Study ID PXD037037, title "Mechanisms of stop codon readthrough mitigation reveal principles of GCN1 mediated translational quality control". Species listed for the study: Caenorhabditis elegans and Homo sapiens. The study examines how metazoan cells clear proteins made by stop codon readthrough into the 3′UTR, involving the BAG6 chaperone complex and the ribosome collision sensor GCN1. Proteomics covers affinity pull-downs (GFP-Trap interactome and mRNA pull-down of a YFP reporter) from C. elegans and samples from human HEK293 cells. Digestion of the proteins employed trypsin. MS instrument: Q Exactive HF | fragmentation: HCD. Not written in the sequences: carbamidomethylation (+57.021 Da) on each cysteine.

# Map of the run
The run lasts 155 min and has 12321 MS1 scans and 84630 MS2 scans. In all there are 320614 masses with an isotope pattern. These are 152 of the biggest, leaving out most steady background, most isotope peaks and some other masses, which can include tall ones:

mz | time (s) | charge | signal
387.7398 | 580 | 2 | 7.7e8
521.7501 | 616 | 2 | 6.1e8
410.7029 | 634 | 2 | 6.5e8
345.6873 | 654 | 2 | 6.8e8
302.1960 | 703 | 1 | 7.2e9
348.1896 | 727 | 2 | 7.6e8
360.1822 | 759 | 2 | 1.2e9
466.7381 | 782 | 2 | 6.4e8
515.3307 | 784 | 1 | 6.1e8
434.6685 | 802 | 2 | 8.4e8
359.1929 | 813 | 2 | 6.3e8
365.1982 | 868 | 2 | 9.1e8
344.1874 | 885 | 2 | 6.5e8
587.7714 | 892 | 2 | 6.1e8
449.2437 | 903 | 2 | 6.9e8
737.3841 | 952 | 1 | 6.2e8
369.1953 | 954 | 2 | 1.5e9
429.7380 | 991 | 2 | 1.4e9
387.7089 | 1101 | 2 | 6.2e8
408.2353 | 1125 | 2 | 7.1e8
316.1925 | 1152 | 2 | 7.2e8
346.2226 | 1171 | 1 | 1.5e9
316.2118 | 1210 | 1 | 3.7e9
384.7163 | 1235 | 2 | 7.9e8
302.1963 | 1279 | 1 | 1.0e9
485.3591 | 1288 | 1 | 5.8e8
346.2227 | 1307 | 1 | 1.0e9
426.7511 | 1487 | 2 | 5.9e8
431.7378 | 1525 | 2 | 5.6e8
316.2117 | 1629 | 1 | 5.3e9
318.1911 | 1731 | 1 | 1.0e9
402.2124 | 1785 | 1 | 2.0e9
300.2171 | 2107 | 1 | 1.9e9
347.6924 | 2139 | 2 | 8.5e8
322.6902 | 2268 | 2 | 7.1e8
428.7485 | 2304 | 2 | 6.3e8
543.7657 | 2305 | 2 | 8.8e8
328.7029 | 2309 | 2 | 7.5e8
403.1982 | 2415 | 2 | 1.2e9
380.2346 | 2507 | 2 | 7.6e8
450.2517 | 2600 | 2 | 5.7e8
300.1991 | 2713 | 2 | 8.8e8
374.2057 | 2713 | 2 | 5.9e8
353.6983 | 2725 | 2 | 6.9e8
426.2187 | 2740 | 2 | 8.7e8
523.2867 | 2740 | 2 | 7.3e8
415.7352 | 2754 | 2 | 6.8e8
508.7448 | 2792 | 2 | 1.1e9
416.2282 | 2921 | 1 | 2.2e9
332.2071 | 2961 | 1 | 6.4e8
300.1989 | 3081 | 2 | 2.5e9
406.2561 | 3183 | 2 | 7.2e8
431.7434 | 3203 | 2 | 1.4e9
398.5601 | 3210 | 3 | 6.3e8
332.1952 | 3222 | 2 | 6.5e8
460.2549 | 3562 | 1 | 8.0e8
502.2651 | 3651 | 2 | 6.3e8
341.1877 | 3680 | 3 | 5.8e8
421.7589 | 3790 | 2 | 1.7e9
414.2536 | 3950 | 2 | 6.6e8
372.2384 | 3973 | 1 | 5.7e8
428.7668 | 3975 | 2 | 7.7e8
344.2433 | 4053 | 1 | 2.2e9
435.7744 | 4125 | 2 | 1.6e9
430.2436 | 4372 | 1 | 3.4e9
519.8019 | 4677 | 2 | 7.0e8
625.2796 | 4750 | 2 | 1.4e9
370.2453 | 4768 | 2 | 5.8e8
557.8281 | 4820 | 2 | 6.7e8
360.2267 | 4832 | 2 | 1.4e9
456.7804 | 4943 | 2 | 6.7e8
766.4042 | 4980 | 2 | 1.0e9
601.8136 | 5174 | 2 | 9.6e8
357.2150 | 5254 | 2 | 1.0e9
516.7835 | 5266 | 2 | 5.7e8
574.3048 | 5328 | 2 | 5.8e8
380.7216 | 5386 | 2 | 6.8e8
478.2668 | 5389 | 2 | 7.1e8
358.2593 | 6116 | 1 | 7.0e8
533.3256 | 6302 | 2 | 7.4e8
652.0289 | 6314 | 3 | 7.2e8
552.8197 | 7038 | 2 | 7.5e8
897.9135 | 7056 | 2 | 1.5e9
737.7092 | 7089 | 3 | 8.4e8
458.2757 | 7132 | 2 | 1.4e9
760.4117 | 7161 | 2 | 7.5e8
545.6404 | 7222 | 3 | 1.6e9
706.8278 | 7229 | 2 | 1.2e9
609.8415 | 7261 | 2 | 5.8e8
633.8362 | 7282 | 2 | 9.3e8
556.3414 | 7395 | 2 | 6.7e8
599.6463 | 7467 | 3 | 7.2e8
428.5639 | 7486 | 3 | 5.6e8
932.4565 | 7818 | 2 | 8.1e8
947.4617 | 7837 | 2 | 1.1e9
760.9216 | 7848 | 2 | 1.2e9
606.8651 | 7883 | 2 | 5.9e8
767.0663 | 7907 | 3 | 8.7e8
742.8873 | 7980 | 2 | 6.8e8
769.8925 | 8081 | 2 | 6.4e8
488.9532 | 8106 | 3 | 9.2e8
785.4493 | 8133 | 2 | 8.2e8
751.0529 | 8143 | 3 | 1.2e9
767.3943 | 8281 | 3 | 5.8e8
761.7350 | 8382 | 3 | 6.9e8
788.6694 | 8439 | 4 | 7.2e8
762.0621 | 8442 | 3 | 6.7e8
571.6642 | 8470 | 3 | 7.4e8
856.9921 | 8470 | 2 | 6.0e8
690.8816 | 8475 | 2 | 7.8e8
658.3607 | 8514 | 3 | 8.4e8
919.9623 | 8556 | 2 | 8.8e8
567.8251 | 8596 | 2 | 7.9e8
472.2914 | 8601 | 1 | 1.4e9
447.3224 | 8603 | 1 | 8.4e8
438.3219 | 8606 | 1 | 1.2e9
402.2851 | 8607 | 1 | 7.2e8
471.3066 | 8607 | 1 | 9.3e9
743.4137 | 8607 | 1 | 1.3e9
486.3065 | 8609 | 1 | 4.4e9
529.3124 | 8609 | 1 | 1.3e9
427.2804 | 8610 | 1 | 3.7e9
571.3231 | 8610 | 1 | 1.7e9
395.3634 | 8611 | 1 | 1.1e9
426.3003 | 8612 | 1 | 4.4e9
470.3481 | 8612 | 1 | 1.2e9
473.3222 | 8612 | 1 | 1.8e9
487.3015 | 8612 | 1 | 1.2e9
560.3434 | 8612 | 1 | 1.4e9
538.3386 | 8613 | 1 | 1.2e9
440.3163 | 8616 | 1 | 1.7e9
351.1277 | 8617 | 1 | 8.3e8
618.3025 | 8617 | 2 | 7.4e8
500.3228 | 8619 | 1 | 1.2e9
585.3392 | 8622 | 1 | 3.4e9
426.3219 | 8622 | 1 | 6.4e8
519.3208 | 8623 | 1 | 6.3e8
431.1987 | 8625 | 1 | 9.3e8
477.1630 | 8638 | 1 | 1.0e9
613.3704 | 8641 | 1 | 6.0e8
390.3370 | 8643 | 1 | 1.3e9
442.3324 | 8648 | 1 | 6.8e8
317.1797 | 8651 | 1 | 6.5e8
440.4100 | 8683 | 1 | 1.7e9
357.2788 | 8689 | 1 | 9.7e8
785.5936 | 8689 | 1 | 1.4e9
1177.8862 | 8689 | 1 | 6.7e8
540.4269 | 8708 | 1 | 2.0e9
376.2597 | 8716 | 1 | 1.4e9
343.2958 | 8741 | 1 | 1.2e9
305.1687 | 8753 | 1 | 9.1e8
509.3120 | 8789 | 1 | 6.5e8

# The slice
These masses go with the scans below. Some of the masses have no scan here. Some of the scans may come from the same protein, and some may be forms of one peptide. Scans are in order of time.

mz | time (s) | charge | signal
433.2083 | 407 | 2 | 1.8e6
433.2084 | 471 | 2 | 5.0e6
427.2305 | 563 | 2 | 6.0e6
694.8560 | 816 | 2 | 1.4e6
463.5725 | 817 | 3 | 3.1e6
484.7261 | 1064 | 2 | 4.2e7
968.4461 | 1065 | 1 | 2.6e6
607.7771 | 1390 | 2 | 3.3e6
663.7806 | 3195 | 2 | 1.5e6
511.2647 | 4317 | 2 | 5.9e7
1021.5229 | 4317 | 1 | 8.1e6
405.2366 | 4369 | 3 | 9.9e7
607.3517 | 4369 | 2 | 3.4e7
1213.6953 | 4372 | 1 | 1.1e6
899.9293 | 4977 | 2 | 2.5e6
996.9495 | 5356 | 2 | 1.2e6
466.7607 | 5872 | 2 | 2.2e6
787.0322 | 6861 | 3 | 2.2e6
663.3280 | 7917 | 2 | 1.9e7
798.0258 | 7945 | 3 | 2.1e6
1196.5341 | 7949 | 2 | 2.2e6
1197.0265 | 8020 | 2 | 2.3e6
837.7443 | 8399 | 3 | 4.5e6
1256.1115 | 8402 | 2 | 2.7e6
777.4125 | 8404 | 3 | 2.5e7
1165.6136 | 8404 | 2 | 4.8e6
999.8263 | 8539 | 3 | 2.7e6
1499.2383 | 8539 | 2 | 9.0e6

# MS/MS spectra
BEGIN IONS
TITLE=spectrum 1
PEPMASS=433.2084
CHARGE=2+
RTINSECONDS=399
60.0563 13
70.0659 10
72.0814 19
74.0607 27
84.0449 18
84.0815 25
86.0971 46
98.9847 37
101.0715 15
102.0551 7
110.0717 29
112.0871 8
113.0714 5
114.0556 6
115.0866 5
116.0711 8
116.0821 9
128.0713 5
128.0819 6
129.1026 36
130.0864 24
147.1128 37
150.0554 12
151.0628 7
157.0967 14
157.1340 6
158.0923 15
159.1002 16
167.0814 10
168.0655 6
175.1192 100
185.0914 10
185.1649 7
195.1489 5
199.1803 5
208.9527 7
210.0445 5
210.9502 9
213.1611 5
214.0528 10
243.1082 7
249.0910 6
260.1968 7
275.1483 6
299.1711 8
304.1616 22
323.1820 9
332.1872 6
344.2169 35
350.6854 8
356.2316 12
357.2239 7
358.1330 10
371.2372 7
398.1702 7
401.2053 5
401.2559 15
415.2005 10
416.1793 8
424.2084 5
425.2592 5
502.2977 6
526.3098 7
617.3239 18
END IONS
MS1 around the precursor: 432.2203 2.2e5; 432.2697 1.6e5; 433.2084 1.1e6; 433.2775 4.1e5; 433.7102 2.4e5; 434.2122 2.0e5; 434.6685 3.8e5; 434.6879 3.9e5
Candidate sequences:
  TM(+15.99)DNQIK (prob. 0.95)
Fragment annotation: a1 = 74.06, imm(Q-NH3) = 84.04, imm(K-NH3) = 84.08, imm(L/I) = 86.10, imm(Q) = 101.07, y1-H2O = 129.10, y1-NH3 = 130.09, y1 = 147.11, b2-CH4SO = 185.09, b2 = 249.09, y2 = 260.20, prec-CH4SO++ = 401.21, y4 = 502.30, y5 = 617.32

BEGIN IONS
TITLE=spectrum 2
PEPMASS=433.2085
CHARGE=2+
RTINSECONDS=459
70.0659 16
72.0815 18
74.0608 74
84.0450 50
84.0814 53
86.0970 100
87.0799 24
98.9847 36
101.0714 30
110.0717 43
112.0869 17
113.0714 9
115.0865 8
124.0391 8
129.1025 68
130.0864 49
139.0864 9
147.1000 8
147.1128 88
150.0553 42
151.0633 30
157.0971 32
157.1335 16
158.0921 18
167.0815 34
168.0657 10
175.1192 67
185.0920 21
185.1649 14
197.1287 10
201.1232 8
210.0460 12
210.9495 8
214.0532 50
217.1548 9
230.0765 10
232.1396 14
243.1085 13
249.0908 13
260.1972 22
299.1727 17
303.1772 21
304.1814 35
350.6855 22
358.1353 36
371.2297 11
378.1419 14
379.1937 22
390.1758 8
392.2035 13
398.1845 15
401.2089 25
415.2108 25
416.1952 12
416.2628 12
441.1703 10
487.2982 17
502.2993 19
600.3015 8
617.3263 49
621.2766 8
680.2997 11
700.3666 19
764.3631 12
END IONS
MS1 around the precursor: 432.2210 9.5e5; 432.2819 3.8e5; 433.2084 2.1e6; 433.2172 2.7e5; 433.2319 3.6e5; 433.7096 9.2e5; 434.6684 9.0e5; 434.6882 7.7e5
Same precursor as scan 1. Recurring here: scan 1's b2, y1, y2, y4 and y5.
Candidate sequences:
  TM(+15.99)DNQIK (prob. 0.99)
Fragment annotation: a1 = 74.06, imm(Q-NH3) = 84.05, imm(K-NH3) = 84.08, imm(L/I) = 86.10, imm(Q) = 101.07, y1-H2O = 129.10, y1-NH3 = 130.09, y1 = 147.11, b2-CH4SO = 185.09, b2 = 249.09, y2 = 260.20, int. DNQ = 358.14, y3-NH3 = 371.23, prec-CH4SO++ = 401.21, y4 = 502.30, y5-NH3 = 600.30, y5 = 617.33, y6-CH4SO = 700.37, y6 = 764.36

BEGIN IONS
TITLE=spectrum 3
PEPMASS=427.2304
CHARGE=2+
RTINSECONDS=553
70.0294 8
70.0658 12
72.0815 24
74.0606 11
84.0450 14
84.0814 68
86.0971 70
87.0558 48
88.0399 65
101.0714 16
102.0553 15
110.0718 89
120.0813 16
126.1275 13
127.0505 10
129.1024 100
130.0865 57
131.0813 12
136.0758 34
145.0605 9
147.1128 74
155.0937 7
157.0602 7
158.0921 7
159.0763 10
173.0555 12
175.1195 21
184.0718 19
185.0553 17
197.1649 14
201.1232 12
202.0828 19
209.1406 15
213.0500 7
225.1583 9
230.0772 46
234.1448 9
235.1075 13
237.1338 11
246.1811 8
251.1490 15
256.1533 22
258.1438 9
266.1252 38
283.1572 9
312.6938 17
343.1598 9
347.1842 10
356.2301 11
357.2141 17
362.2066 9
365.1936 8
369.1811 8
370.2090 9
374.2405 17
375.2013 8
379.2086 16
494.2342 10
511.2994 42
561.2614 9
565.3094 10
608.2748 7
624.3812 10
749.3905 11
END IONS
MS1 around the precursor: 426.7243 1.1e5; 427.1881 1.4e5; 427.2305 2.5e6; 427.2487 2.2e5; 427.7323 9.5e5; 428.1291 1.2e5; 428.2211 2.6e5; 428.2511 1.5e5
Candidate sequences:
  NDIHQVK (prob. 0.99)
Fragment annotation: imm(V) = 72.08, imm(Q-NH3) = 84.05, imm(K-NH3) = 84.08, imm(L/I) = 86.10, a1 = 87.06, imm(D) = 88.04, imm(Q) = 101.07, imm(H) = 110.07, y1-H2O = 129.10, y1-NH3 = 130.09, y1 = 147.11, a2 = 202.08, b2-NH3 = 213.05, b2 = 230.08, y2 = 246.18, int. IH = 251.15, y4++ = 256.15, int. HQ = 266.13, y5++ = 312.69, b3 = 343.16, y3-H2O = 356.23, y3-NH3 = 357.21, int. HQV = 365.19, y6++ = 370.21, y3 = 374.24, int. IHQ = 379.21, int. DIHQ = 494.23, y4 = 511.30, b5 = 608.27, y5 = 624.38

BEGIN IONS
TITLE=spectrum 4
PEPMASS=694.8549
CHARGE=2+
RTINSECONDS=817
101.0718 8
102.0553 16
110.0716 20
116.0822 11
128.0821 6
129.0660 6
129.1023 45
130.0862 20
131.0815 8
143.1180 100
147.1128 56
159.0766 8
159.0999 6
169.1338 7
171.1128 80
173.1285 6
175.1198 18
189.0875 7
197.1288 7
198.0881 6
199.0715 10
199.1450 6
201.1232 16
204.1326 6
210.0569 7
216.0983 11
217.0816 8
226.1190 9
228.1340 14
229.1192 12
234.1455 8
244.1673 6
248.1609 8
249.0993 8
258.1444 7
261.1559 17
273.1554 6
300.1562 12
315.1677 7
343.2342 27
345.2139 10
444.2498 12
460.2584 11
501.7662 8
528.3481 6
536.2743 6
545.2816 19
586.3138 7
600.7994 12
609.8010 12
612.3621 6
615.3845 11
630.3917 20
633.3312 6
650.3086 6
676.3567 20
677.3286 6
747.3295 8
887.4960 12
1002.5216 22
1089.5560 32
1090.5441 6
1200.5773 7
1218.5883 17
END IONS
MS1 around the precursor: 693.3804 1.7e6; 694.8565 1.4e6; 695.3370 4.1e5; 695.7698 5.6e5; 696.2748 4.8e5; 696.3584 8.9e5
Candidate sequences:
  AVESN(+0.98)GSQSGKPVK (prob. 0.99)
Fragment annotation: imm(Q) = 101.07, imm(E) = 102.06, y1-H2O = 129.10, y1-NH3 = 130.09, a2 = 143.12, y1 = 147.11, int. PV-CO = 169.13, b2 = 171.11, int. ES-CO = 189.09, int. PV = 197.13, int. SQ-H2O = 198.09, int. ES-H2O = 199.07, int. VE-CO = 201.12, int. SQ = 216.10, int. ES = 217.08, int. VE = 229.12, int. SGK = 273.16, b3 = 300.16, y3 = 343.23, y9++ = 444.25, y10++ = 501.77, y5 = 528.35, y11-H2O++ = 536.27, y11++ = 545.28, y12-H2O++ = 600.80, y12++ = 609.80, y6 = 615.38, y9 = 887.50, y10 = 1002.52, y11 = 1089.56, y12-H2O = 1200.58, y12 = 1218.59

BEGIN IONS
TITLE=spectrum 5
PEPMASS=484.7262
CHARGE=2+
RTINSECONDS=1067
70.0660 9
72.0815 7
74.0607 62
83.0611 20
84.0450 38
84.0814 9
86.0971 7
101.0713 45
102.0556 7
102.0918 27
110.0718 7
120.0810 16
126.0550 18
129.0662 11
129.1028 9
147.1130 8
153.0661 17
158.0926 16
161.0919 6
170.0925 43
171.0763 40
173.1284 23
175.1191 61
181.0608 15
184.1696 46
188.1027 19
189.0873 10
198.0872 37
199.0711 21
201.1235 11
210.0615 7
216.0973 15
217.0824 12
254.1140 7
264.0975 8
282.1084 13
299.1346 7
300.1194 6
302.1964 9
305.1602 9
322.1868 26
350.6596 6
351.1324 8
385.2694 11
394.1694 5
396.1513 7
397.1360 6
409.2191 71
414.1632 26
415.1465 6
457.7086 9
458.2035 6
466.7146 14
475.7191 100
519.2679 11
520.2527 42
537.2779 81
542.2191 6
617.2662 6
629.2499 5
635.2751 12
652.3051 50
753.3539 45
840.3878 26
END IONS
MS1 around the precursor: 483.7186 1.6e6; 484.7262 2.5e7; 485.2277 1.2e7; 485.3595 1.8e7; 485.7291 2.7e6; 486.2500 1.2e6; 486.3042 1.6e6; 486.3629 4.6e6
Candidate sequences:
  QSTDQSFR (prob. 0.99)
Fragment annotation: imm(T) = 74.06, imm(Q-NH3) = 84.05, a1 = 101.07, imm(F) = 120.08, y1-NH3 = 158.09, int. ST-CO = 161.09, int. ST-H2O = 171.08, y1 = 175.12, a2 = 188.10, int. ST = 189.09, b2-H2O = 198.09, b2-NH3 = 199.07, b2 = 216.10, int. TD = 217.08, b3-H2O = 299.13, b3-NH3 = 300.12, y2-NH3 = 305.16, y2 = 322.19, y3 = 409.22, b4-H2O = 414.16, b4-NH3 = 415.15, prec-H2O++ = 475.72, y4-H2O = 519.27, y4-NH3 = 520.25, y4 = 537.28, b5-H2O = 542.22, b6-H2O = 629.25, y5-NH3 = 635.28, y5 = 652.31, y6 = 753.35, y7 = 840.39

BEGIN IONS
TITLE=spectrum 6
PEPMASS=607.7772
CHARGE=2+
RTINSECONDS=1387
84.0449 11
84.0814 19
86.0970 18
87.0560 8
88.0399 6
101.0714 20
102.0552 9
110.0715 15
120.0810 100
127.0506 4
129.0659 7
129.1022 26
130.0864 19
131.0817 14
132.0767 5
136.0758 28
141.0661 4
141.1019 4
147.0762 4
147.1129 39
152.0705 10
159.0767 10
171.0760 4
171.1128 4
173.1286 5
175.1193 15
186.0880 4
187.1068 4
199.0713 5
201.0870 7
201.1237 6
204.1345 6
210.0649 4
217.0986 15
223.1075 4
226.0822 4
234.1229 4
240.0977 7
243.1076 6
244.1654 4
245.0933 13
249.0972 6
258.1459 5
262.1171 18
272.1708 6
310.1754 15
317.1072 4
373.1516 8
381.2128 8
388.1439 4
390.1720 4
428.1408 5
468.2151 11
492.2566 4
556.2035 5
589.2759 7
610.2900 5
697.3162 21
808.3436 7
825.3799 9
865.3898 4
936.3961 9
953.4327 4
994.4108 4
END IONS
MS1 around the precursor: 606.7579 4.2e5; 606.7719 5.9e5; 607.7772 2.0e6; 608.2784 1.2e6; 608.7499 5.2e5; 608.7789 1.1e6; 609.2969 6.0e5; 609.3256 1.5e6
Candidate sequences:
  FNQQSNDAYK (prob. 0.99)
Fragment annotation: imm(Q-NH3) = 84.04, imm(K-NH3) = 84.08, imm(N) = 87.06, imm(D) = 88.04, imm(Q) = 101.07, imm(F) = 120.08, y1-H2O = 129.10, y1-NH3 = 130.09, imm(Y) = 136.08, y1 = 147.11, a2 = 234.12, int. NQ = 243.11, b2-NH3 = 245.09, b2 = 262.12, y2 = 310.18, int. SND = 317.11, b3-NH3 = 373.15, y3 = 381.21, int. SNDA = 388.14, b3 = 390.17, y8-H2O++ = 468.22, y5 = 610.29, y6 = 697.32, y7-NH3 = 808.34, y7 = 825.38, y8-NH3 = 936.40, y8 = 953.43

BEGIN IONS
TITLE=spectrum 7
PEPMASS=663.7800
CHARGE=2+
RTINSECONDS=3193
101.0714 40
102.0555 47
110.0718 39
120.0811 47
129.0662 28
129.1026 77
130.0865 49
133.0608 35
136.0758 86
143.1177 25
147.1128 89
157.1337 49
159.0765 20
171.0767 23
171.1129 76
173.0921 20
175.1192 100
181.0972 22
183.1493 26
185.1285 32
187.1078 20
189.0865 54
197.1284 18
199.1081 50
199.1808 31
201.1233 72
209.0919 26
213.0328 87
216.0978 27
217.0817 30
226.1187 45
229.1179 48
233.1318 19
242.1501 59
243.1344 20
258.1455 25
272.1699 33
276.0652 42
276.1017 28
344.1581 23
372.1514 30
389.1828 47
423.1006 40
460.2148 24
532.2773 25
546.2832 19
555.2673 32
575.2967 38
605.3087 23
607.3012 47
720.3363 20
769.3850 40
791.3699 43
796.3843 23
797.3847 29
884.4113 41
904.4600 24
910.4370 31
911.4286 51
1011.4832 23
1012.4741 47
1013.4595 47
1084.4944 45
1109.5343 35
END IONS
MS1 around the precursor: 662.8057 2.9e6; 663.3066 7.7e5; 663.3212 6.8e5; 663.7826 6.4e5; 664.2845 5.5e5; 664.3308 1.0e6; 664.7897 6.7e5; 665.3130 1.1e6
Candidate sequences:
  DCM(+15.99)IADCGQLK (prob. 0.90)
Fragment annotation: imm(Q) = 101.07, y1-H2O = 129.10, y1-NH3 = 130.09, y1 = 147.11, b2 = 276.07, b3 = 423.10, y5 = 605.31, y6 = 720.34, y7 = 791.37, y8 = 904.46

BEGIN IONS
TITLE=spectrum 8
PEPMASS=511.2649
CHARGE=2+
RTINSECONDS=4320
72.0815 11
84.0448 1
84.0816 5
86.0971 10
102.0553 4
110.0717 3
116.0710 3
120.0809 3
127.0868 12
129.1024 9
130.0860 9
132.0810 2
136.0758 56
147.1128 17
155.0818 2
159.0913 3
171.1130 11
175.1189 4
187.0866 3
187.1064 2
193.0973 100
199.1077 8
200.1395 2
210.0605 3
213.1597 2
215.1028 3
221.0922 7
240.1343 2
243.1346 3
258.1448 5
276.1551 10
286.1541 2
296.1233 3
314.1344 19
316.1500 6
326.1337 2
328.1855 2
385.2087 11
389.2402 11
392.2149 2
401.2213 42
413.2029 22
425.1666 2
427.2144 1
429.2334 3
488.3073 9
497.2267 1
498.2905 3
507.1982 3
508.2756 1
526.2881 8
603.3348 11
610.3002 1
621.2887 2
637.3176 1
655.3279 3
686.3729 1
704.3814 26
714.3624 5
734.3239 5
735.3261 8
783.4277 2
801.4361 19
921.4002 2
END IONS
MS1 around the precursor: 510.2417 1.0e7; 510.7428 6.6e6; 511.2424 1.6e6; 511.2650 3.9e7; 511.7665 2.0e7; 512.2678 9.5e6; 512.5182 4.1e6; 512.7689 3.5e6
Candidate sequences:
  GYPTDVLEK (prob. 0.99)
Fragment annotation: imm(V) = 72.08, imm(E-H2O) = 84.04, imm(K-NH3) = 84.08, imm(L/I) = 86.10, imm(E) = 102.06, y1-H2O = 129.10, y1-NH3 = 130.09, imm(Y) = 136.08, y1 = 147.11, int. PT-CO = 171.11, int. DV-CO = 187.11, a2 = 193.10, int. PT = 199.11, int. VL = 213.16, int. DV = 215.10, b2 = 221.09, int. LE = 243.13, y2-H2O = 258.14, y2 = 276.16, int. PTD-H2O = 296.12, int. PTD = 314.13, int. TDV = 316.15, int. DVL = 328.19, y3 = 389.24, y7-H2O++ = 392.21, y7++ = 401.22, int. PTDV = 413.20, int. TDVL = 429.23, y4 = 488.31, int. PTDVL = 526.29, y5 = 603.33, int. PTDVLE = 655.33, y6-H2O = 686.37, y6 = 704.38, y7-H2O = 783.43, y7 = 801.44

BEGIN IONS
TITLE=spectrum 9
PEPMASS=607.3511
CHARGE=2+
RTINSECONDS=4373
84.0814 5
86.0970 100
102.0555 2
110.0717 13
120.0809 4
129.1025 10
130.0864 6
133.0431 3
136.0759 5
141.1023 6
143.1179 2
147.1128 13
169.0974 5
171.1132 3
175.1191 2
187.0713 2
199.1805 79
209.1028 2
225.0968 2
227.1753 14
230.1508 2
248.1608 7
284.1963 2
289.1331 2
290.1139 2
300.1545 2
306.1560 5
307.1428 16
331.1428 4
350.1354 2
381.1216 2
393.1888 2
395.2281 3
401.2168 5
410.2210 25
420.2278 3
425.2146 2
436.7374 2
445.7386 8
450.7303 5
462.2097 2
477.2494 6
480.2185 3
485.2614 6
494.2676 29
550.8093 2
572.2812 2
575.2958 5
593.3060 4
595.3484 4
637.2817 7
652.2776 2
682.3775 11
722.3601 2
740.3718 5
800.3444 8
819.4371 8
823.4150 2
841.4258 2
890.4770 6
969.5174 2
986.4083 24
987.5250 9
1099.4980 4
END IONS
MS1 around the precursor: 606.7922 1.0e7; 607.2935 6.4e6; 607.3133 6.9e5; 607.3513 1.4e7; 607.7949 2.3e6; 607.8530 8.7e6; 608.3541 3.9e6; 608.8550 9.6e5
Candidate sequences:
  ILPAHSSLFTK (prob. 0.99)
Fragment annotation: imm(K-NH3) = 84.08, imm(L/I) = 86.10, imm(H) = 110.07, imm(F) = 120.08, y1-H2O = 129.10, y1-NH3 = 130.09, int. PA-CO = 141.10, y1 = 147.11, int. PA = 169.10, a2 = 199.18, int. AH = 209.10, int. HS = 225.10, b2 = 227.18, y2-H2O = 230.15, y2 = 248.16, int. PAH = 306.16, int. PAHS = 393.19, y3 = 395.23, y7-H2O++ = 401.22, y7++ = 410.22, int. HSSL = 425.21, y8-H2O++ = 436.74, y8++ = 445.74, int. PAHSS = 480.22, y9-H2O++ = 485.26, y9++ = 494.27, y10++ = 550.81, int. PAHSSL = 593.31, y5 = 595.35, y6 = 682.38, y7 = 819.44, y8 = 890.48, y9-H2O = 969.52, y9 = 987.53
Likely interfering peptide: IIGEYCGLCK (2+), giving b3 = 284.20, y2 = 307.14, y3 = 420.23, y4 = 477.25, y5 = 637.28, y6 = 800.34, y8 = 986.41, y9 = 1099.50

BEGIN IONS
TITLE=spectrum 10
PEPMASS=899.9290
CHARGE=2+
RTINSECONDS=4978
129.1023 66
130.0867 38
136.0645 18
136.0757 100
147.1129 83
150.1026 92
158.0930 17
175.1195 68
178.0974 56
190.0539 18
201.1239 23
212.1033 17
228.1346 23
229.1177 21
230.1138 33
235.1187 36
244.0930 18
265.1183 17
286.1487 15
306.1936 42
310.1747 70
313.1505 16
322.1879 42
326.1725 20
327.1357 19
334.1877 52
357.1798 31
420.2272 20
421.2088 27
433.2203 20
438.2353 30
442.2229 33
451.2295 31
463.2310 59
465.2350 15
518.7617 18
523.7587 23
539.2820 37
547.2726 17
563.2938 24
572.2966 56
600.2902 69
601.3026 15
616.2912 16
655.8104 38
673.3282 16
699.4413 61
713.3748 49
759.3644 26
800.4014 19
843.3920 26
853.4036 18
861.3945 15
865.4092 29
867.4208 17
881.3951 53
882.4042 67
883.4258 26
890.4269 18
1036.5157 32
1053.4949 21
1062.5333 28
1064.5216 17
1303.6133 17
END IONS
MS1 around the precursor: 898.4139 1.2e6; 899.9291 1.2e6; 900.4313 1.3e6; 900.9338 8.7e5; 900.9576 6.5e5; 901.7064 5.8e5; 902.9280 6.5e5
Candidate sequences: no reliable match

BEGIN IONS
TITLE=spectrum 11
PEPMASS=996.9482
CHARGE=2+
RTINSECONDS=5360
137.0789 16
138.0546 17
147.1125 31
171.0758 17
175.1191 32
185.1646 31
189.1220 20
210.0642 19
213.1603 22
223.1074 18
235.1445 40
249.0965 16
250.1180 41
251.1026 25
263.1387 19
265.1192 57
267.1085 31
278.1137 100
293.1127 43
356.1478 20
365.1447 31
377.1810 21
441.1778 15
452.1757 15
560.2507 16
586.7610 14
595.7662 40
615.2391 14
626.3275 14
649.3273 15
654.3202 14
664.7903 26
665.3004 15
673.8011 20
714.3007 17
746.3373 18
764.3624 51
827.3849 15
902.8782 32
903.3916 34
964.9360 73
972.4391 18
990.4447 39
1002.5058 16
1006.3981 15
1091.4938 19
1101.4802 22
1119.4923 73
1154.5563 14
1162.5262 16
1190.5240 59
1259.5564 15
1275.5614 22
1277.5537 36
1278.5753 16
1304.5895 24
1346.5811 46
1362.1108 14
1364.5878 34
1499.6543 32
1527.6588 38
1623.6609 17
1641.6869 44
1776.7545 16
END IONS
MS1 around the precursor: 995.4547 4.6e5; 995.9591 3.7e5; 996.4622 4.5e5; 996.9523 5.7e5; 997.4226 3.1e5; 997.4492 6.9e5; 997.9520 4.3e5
Candidate sequences:
  EYISRDPEEASSYNYVA (prob. 0.99)
Fragment annotation: y2 = 189.12, int. SY-CO = 223.11, int. YV-CO = 235.14, int. YN-CO = 250.12, int. SY = 251.10, int. YV = 263.14, a2 = 265.12, int. YN = 278.11, b2 = 293.11, int. SYN = 365.14, int. NYV = 377.18, int. SSYN = 452.18, b9++ = 560.25, b10-H2O++ = 586.76, b10++ = 595.77, b5 = 649.33, b12-H2O++ = 673.80, b6-H2O = 746.34, b6 = 764.36, b15++ = 902.88, b8-H2O = 972.44, b8 = 990.44, a9 = 1091.49, b9-H2O = 1101.48, b9 = 1119.49, a10 = 1162.53, b10 = 1190.52, b11-H2O = 1259.56, b11 = 1277.55, b12-H2O = 1346.58, b12 = 1364.59, a13 = 1499.65, b13 = 1527.66, b14-H2O = 1623.66, b14 = 1641.69

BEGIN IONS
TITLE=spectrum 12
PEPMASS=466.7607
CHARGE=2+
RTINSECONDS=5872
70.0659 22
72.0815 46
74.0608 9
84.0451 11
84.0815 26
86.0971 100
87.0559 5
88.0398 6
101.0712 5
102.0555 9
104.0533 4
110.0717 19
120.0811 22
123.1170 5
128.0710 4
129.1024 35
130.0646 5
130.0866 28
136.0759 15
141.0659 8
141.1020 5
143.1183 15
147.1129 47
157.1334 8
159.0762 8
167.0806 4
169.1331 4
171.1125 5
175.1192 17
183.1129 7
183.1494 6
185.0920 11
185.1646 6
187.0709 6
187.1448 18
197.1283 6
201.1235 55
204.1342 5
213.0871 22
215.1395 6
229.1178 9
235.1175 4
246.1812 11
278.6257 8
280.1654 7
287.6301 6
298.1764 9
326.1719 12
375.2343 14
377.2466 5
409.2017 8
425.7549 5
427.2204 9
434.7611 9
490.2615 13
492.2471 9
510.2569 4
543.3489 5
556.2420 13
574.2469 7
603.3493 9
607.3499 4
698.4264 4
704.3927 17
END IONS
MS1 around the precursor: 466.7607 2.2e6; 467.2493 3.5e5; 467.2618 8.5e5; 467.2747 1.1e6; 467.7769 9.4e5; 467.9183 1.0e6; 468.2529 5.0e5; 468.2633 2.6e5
Candidate sequences:
  SELPM(+15.99)IVK (prob. 0.70)
  DLTLDSLR (prob. 0.05)
  other (prob. 0.25)
Another sequence also explains some of the peaks.
Fragment annotation for the first candidate: imm(P) = 70.07, imm(V) = 72.08, imm(E-H2O) = 84.05, imm(K-NH3) = 84.08, imm(L/I) = 86.10, imm(E) = 102.06, imm(M) = 104.05, y1-H2O = 129.10, y1-NH3 = 130.09, y1 = 147.11, y2 = 246.18, b4-H2O = 409.20, b4 = 427.22, prec-CH4SO++ = 434.76, b5-CH4SO = 510.26, b5-H2O = 556.24, b5 = 574.25, y5 = 603.35

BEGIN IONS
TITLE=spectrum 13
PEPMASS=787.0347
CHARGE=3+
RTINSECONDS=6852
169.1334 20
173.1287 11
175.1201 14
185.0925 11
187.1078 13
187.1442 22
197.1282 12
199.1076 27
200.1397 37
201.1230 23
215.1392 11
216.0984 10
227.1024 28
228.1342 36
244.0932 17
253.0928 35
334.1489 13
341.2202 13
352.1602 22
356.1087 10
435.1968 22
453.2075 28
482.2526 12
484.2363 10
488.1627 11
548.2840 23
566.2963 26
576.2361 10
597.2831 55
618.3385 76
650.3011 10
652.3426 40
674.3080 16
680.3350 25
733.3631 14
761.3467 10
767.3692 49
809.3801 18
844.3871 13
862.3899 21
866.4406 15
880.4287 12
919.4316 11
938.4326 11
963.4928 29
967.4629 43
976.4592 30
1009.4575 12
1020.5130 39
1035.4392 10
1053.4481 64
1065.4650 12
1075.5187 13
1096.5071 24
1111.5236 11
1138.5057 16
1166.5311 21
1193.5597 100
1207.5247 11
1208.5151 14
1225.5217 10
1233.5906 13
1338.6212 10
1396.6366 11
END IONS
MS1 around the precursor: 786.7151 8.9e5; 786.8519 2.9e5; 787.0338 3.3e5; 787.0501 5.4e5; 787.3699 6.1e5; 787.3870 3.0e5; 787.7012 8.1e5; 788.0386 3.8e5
Candidate sequences:
  HDVTINEEDLPESFDWREK (prob. 0.99)
Fragment annotation: int. VT-CO = 173.13, int. TI-CO = 187.14, int. TI-H2O = 197.13, int. PE-CO = 199.11, int. IN-CO = 200.14, int. VT = 201.12, int. TI = 215.14, int. NE-CO = 216.10, int. PE = 227.10, int. IN = 228.13, int. NE = 244.09, b2 = 253.09, b3-H2O = 334.15, b3 = 352.16, b4-H2O = 435.20, b4 = 453.21, y7++ = 484.24, int. NEED = 488.16, b5-H2O = 548.28, b5 = 566.30, y9++ = 597.28, y4 = 618.34, a6 = 652.34, b6 = 680.34, y5 = 733.36, b7 = 809.38, y6 = 880.43, b8 = 938.43, y7 = 967.46, b9-H2O = 1035.44, b9 = 1053.45, y8 = 1096.51, y18++ = 1111.52, b10 = 1166.53, y9 = 1193.56

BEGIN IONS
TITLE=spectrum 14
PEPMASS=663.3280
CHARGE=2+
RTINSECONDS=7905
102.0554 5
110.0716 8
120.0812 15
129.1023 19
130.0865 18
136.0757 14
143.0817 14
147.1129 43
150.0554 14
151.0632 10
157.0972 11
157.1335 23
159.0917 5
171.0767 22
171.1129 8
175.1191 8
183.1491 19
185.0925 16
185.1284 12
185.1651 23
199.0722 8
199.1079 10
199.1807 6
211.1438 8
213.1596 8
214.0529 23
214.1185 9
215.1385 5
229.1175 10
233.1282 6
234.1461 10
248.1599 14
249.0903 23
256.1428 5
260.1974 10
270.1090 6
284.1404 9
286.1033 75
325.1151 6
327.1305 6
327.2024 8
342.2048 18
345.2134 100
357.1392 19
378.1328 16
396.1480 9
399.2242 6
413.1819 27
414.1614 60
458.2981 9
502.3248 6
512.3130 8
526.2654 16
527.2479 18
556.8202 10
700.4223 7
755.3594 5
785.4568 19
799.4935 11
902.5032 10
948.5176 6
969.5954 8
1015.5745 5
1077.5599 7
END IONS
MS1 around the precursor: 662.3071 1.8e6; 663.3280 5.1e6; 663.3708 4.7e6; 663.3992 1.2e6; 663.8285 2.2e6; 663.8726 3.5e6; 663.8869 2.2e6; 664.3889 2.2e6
Candidate sequences:
  TM(+15.99)EYPWEIIK (prob. 0.99)
Fragment annotation: imm(E) = 102.06, y1-H2O = 129.10, y1-NH3 = 130.09, imm(Y) = 136.08, y1 = 147.11, imm(W) = 159.09, b2-CH4SO = 185.09, b2 = 249.09, y2 = 260.20, b3 = 378.13, y4 = 502.32, y6 = 785.46, y7 = 948.52, y8 = 1077.56

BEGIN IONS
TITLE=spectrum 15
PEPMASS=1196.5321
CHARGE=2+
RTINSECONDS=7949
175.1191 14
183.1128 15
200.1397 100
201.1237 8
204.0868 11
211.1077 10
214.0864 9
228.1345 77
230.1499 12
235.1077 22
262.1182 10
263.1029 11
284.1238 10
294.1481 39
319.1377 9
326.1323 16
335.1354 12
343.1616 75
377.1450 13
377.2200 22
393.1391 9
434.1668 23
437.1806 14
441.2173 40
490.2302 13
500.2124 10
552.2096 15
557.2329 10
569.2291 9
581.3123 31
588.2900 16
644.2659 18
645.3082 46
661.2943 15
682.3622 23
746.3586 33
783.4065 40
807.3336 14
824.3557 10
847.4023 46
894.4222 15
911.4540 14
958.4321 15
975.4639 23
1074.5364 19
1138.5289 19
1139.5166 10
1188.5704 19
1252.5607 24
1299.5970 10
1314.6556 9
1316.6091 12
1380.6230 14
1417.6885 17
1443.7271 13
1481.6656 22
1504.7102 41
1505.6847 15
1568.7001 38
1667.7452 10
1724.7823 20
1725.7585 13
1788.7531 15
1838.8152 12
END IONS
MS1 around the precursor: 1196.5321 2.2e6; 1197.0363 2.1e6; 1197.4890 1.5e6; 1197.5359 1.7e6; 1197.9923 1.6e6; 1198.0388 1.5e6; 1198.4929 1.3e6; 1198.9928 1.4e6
Candidate sequences:
  NIDFNGYSTQNYQTTGFFM(+15.99)K (prob. 0.99)
Fragment annotation: a2 = 200.14, b2-NH3 = 211.11, b2 = 228.13, y2-CH4SO = 230.15, int. DF-CO = 235.11, int. FN = 262.12, int. DF = 263.10, y2 = 294.15, int. FNG = 319.14, b3-NH3 = 326.13, int. NGY = 335.14, b3 = 343.16, int. DFN = 377.15, y3-CH4SO = 377.22, int. DFNG = 434.17, y3 = 441.22, b4 = 490.23, y5-CH4SO = 581.31, y4 = 588.29, b6-NH3 = 644.27, y5 = 645.31, b6 = 661.29, y6 = 746.36, y7-CH4SO = 783.41, b7-NH3 = 807.33, b7 = 824.36, y7 = 847.40, y8-NH3 = 958.43, y8 = 975.46, y9 = 1138.53, y19++ = 1139.52, y10-CH4SO = 1188.57, y10 = 1252.56, y11 = 1380.62, y12 = 1481.67, y13-CH4SO = 1504.71, y13 = 1568.70, y15-CH4SO = 1724.78

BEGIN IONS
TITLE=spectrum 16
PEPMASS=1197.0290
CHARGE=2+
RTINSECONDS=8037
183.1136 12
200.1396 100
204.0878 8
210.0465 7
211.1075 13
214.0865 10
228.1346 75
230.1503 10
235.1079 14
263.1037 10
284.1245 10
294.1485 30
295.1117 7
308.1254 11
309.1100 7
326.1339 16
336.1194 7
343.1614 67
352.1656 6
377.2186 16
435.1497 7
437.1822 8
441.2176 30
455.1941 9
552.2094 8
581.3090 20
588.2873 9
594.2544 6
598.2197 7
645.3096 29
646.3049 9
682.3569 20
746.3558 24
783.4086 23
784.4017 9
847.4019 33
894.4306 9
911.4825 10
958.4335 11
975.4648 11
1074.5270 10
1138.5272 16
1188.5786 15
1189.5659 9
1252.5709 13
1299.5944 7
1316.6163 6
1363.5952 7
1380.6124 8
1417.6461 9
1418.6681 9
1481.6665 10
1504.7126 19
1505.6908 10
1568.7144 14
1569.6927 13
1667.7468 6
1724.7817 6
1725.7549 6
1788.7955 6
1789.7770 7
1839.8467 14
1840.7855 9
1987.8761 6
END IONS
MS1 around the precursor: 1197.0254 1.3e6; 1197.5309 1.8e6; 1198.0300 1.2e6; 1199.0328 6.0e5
Against scan 15, the neutral mass is about 0.99 Da heavier. Recurring here: that scan's y5, y6, y7, y8, y9, y10, y12 and y13.
Candidate sequences:
  NIDFN(+0.98)GYSTQNYQTTGFFM(+15.99)K (prob. 0.90)
Fragment annotation: a2 = 200.14, b2-NH3 = 211.11, b2 = 228.13, y2-CH4SO = 230.15, int. DF-CO = 235.11, int. DF = 263.10, y2 = 294.15, int. FM(+15.99) = 295.11, int. GYS = 308.13, b3-NH3 = 326.13, int. N(+0.98)GY = 336.12, b3 = 343.16, int. GFF = 352.17, y3-CH4SO = 377.22, int. DFN(+0.98)G = 435.15, y3 = 441.22, y5-CH4SO = 581.31, y4 = 588.29, y5 = 645.31, y6-CH4SO = 682.36, y6 = 746.36, y7-CH4SO = 783.41, y7 = 847.40, y8-NH3 = 958.43, y8 = 975.46, y9-CH4SO = 1074.53, y9 = 1138.53, y10-CH4SO = 1188.58, y10 = 1252.57, y11-NH3 = 1363.60, y12 = 1481.67, y13-CH4SO = 1504.71, y13 = 1568.71, y15 = 1788.80

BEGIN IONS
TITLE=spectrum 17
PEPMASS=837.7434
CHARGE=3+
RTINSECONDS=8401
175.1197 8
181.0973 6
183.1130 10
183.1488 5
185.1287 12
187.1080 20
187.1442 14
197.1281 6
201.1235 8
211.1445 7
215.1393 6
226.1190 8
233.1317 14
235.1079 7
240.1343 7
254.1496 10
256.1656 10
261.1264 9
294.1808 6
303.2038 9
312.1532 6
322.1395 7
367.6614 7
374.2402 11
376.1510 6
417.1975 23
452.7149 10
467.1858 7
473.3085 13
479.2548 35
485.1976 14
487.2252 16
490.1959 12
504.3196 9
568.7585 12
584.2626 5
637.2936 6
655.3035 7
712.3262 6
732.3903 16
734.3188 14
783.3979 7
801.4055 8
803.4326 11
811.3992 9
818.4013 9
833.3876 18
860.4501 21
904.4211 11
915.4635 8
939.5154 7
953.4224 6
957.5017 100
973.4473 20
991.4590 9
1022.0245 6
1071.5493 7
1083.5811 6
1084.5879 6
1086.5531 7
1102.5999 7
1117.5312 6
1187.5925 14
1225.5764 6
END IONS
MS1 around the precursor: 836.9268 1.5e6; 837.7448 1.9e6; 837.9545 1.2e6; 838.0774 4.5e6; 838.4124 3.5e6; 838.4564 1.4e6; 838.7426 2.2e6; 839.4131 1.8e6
Candidate sequences:
  M(+15.99)IDNPFVASYAVTEPGAGSDVAGVK (prob. 0.99)
Fragment annotation: int. VT-H2O = 183.11, b2-CH4SO = 197.13, int. VT = 201.12, int. PGA = 226.12, a2 = 233.13, int. YA = 235.11, b2 = 261.13, y3 = 303.20, b3-CH4SO = 312.15, int. ASY = 322.14, y4 = 374.24, b3 = 376.15, y5 = 473.31, y11++ = 479.25, int. PGAGSD = 485.20, b4 = 490.20, y8 = 732.39, b6 = 734.32, y9 = 803.43, b7 = 833.39, y10 = 860.45, b8 = 904.42, y11 = 957.50, b9-H2O = 973.45, b9 = 991.46, y12 = 1086.55, y23-NH3++ = 1117.53, y13 = 1187.59

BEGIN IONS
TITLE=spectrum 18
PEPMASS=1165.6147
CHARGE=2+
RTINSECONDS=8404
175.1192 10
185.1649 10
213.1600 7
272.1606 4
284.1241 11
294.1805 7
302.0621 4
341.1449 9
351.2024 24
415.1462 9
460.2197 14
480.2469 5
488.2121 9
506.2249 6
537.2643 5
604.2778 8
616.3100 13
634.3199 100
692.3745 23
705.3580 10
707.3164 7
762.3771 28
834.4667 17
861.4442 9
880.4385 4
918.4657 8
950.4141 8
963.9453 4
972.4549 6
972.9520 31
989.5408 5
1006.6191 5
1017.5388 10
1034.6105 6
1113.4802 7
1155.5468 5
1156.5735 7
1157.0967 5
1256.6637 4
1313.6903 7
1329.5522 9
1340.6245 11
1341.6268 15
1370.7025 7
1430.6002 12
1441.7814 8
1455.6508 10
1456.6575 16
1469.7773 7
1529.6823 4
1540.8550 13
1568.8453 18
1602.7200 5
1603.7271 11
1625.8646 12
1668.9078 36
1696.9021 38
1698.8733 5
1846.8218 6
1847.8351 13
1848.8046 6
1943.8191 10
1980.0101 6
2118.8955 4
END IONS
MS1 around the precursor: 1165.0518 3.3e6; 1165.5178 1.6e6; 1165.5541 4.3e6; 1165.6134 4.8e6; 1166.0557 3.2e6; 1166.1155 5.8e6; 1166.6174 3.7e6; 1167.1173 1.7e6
Candidate sequences:
  GITFEDVRVPAANVVGAPGEGFK (prob. 0.99)
Fragment annotation: b3 = 272.16, int. PGE = 284.12, y2 = 294.18, int. PGEG = 341.14, y3 = 351.20, y4 = 480.25, int. PGEGF = 488.21, y5 = 537.26, y6-H2O = 616.31, y6 = 634.32, y7 = 705.36, b7 = 762.38, y17++ = 834.47, y9 = 861.44, b8 = 918.47, a9 = 989.54, b9 = 1017.54, prec-NH3++ = 1157.10, b12 = 1256.66, y14 = 1313.69, b13 = 1370.70, a14 = 1441.78, b14 = 1469.78, a15 = 1540.86, b15 = 1568.85, b16 = 1625.86, a17 = 1668.91, b17 = 1696.90, b20 = 1980.01

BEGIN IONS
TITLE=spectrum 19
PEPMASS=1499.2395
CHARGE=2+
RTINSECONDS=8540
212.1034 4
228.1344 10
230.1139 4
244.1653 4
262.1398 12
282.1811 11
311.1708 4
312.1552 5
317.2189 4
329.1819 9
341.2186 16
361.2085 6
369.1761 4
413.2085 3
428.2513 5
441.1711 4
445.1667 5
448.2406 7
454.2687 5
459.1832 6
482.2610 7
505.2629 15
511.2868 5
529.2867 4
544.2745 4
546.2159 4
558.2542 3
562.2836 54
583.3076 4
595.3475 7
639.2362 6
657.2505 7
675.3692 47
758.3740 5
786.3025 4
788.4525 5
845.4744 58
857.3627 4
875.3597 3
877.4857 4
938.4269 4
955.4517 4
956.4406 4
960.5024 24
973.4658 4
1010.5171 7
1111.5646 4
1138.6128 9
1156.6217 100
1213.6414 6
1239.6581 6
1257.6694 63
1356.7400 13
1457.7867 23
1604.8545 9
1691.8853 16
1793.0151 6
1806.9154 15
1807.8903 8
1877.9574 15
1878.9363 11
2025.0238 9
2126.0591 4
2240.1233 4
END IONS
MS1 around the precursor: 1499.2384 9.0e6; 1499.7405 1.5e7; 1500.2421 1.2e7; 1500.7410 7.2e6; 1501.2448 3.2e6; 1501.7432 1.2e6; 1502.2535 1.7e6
Candidate sequences:
  VTVQTNDNTFADSFTVTPVDGILGGSVDK (prob. 0.98)
Fragment annotation: int. QT-H2O = 212.10, int. VQ = 228.13, int. QT = 230.11, y2 = 262.14, b3-H2O = 282.18, int. TVQ-H2O = 311.17, int. PVD = 312.16, int. TVQ = 329.18, int. GILG = 341.22, y3 = 361.21, int. PVDG = 369.18, b4 = 428.25, int. TNDN = 445.17, y4 = 448.24, int. QTND = 459.18, int. PVDGI = 482.26, y5 = 505.26, b5-H2O = 511.29, y6-H2O = 544.27, y6 = 562.28, int. PVDGIL = 595.35, y7 = 675.37, b7 = 758.37, y8 = 788.45, y9 = 845.47, b9-H2O = 955.45, b9-NH3 = 956.44, y10 = 960.50, b9 = 973.47, y22-H2O++ = 1111.56, y12-H2O = 1138.61, y12 = 1156.62, y13-H2O = 1239.66, y13 = 1257.67, y14 = 1356.74, y15 = 1457.79, y16 = 1604.85, y17 = 1691.89, y18 = 1806.92, y19 = 1877.96, y20 = 2025.02, y21 = 2126.06, y22 = 2240.12

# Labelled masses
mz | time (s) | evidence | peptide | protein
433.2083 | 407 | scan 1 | TM(+15.99)DNQIK | CUB_2 domain-containing protein (Q9TXK1)
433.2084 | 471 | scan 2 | TM(+15.99)DNQIK | CUB_2 domain-containing protein (Q9TXK1)
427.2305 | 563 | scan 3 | NDIHQVK | sec-24.2
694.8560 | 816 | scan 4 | AVESN(+0.98)GSQSGKPVK | cyn-3
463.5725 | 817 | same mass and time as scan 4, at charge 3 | AVESN(+0.98)GSQSGKPVK | cyn-3
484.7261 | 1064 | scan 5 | QSTDQSFR | CUB_2 domain-containing protein (Q9TXK1)
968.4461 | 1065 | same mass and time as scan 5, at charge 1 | QSTDQSFR | CUB_2 domain-containing protein (Q9TXK1)
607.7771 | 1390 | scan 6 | FNQQSNDAYK | tag-196
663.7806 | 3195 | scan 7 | DCM(+15.99)IADCGQLK | cyn-3
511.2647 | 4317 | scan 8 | GYPTDVLEK | CUB_2 domain-containing protein (Q9TXK1)
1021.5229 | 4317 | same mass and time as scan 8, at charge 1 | GYPTDVLEK | CUB_2 domain-containing protein (Q9TXK1)
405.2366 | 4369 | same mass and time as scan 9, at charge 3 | ILPAHSSLFTK | CUB_2 domain-containing protein (Q9TXK1)
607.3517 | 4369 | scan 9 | ILPAHSSLFTK | CUB_2 domain-containing protein (Q9TXK1)
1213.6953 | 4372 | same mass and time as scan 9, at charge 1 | ILPAHSSLFTK | CUB_2 domain-containing protein (Q9TXK1)
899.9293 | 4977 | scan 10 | no label | -
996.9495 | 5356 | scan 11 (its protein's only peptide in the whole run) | EYISRDPEEASSYNYVA | cul-4 (rests on one peptide)
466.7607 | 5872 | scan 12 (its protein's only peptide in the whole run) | SELPM(+15.99)IVK (uncertain) | lev-1, if the peptide is right (rests on one peptide)
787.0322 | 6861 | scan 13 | HDVTINEEDLPESFDWREK | tag-196
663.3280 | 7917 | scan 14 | TM(+15.99)EYPWEIIK | acdh-7
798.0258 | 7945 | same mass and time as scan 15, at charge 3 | NIDFNGYSTQNYQTTGFFM(+15.99)K | CUB_2 domain-containing protein (Q9TXK1)
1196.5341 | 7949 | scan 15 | NIDFNGYSTQNYQTTGFFM(+15.99)K | CUB_2 domain-containing protein (Q9TXK1)
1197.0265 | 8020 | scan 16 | NIDFN(+0.98)GYSTQNYQTTGFFM(+15.99)K | CUB_2 domain-containing protein (Q9TXK1)
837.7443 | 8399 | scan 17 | M(+15.99)IDNPFVASYAVTEPGAGSDVAGVK | acdh-7
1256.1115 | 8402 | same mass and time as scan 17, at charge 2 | M(+15.99)IDNPFVASYAVTEPGAGSDVAGVK | acdh-7
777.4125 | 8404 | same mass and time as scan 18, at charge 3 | GITFEDVRVPAANVVGAPGEGFK | acdh-7
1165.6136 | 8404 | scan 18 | GITFEDVRVPAANVVGAPGEGFK | acdh-7
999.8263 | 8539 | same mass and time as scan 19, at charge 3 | VTVQTNDNTFADSFTVTPVDGILGGSVDK | CUB_2 domain-containing protein (Q9TXK1)
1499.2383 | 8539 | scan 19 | VTVQTNDNTFADSFTVTPVDGILGGSVDK | CUB_2 domain-containing protein (Q9TXK1)

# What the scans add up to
- Scans 1, 2, 5, 8, 9, 15, 16 and 19: 6 peptides of CUB_2 domain-containing protein (CELE_F54E2.1, Q9TXK1). These scans cover residues 62-68, 119-126, 157-167, 181-189, 237-256 and 294-322 of its 391 residues.
- Scans 4 and 7: 2 peptides of Peptidyl-prolyl cis-trans isomerase 3 (cyn-3, P52011). These scans cover residues 148-172 of its 173 residues.
- Scans 6 and 13: 2 peptides of Cathepsin F (tag-196, O16454). These scans cover residues 44-53 and 255-273 of its 477 residues.
- Scans 14, 17 and 18: 3 peptides of Medium-chain specific acyl-CoA dehydrogenase, mitochondrial (acdh-7, Q22781). These scans cover residues 57-66, 136-160 and 236-258 of its 412 residues.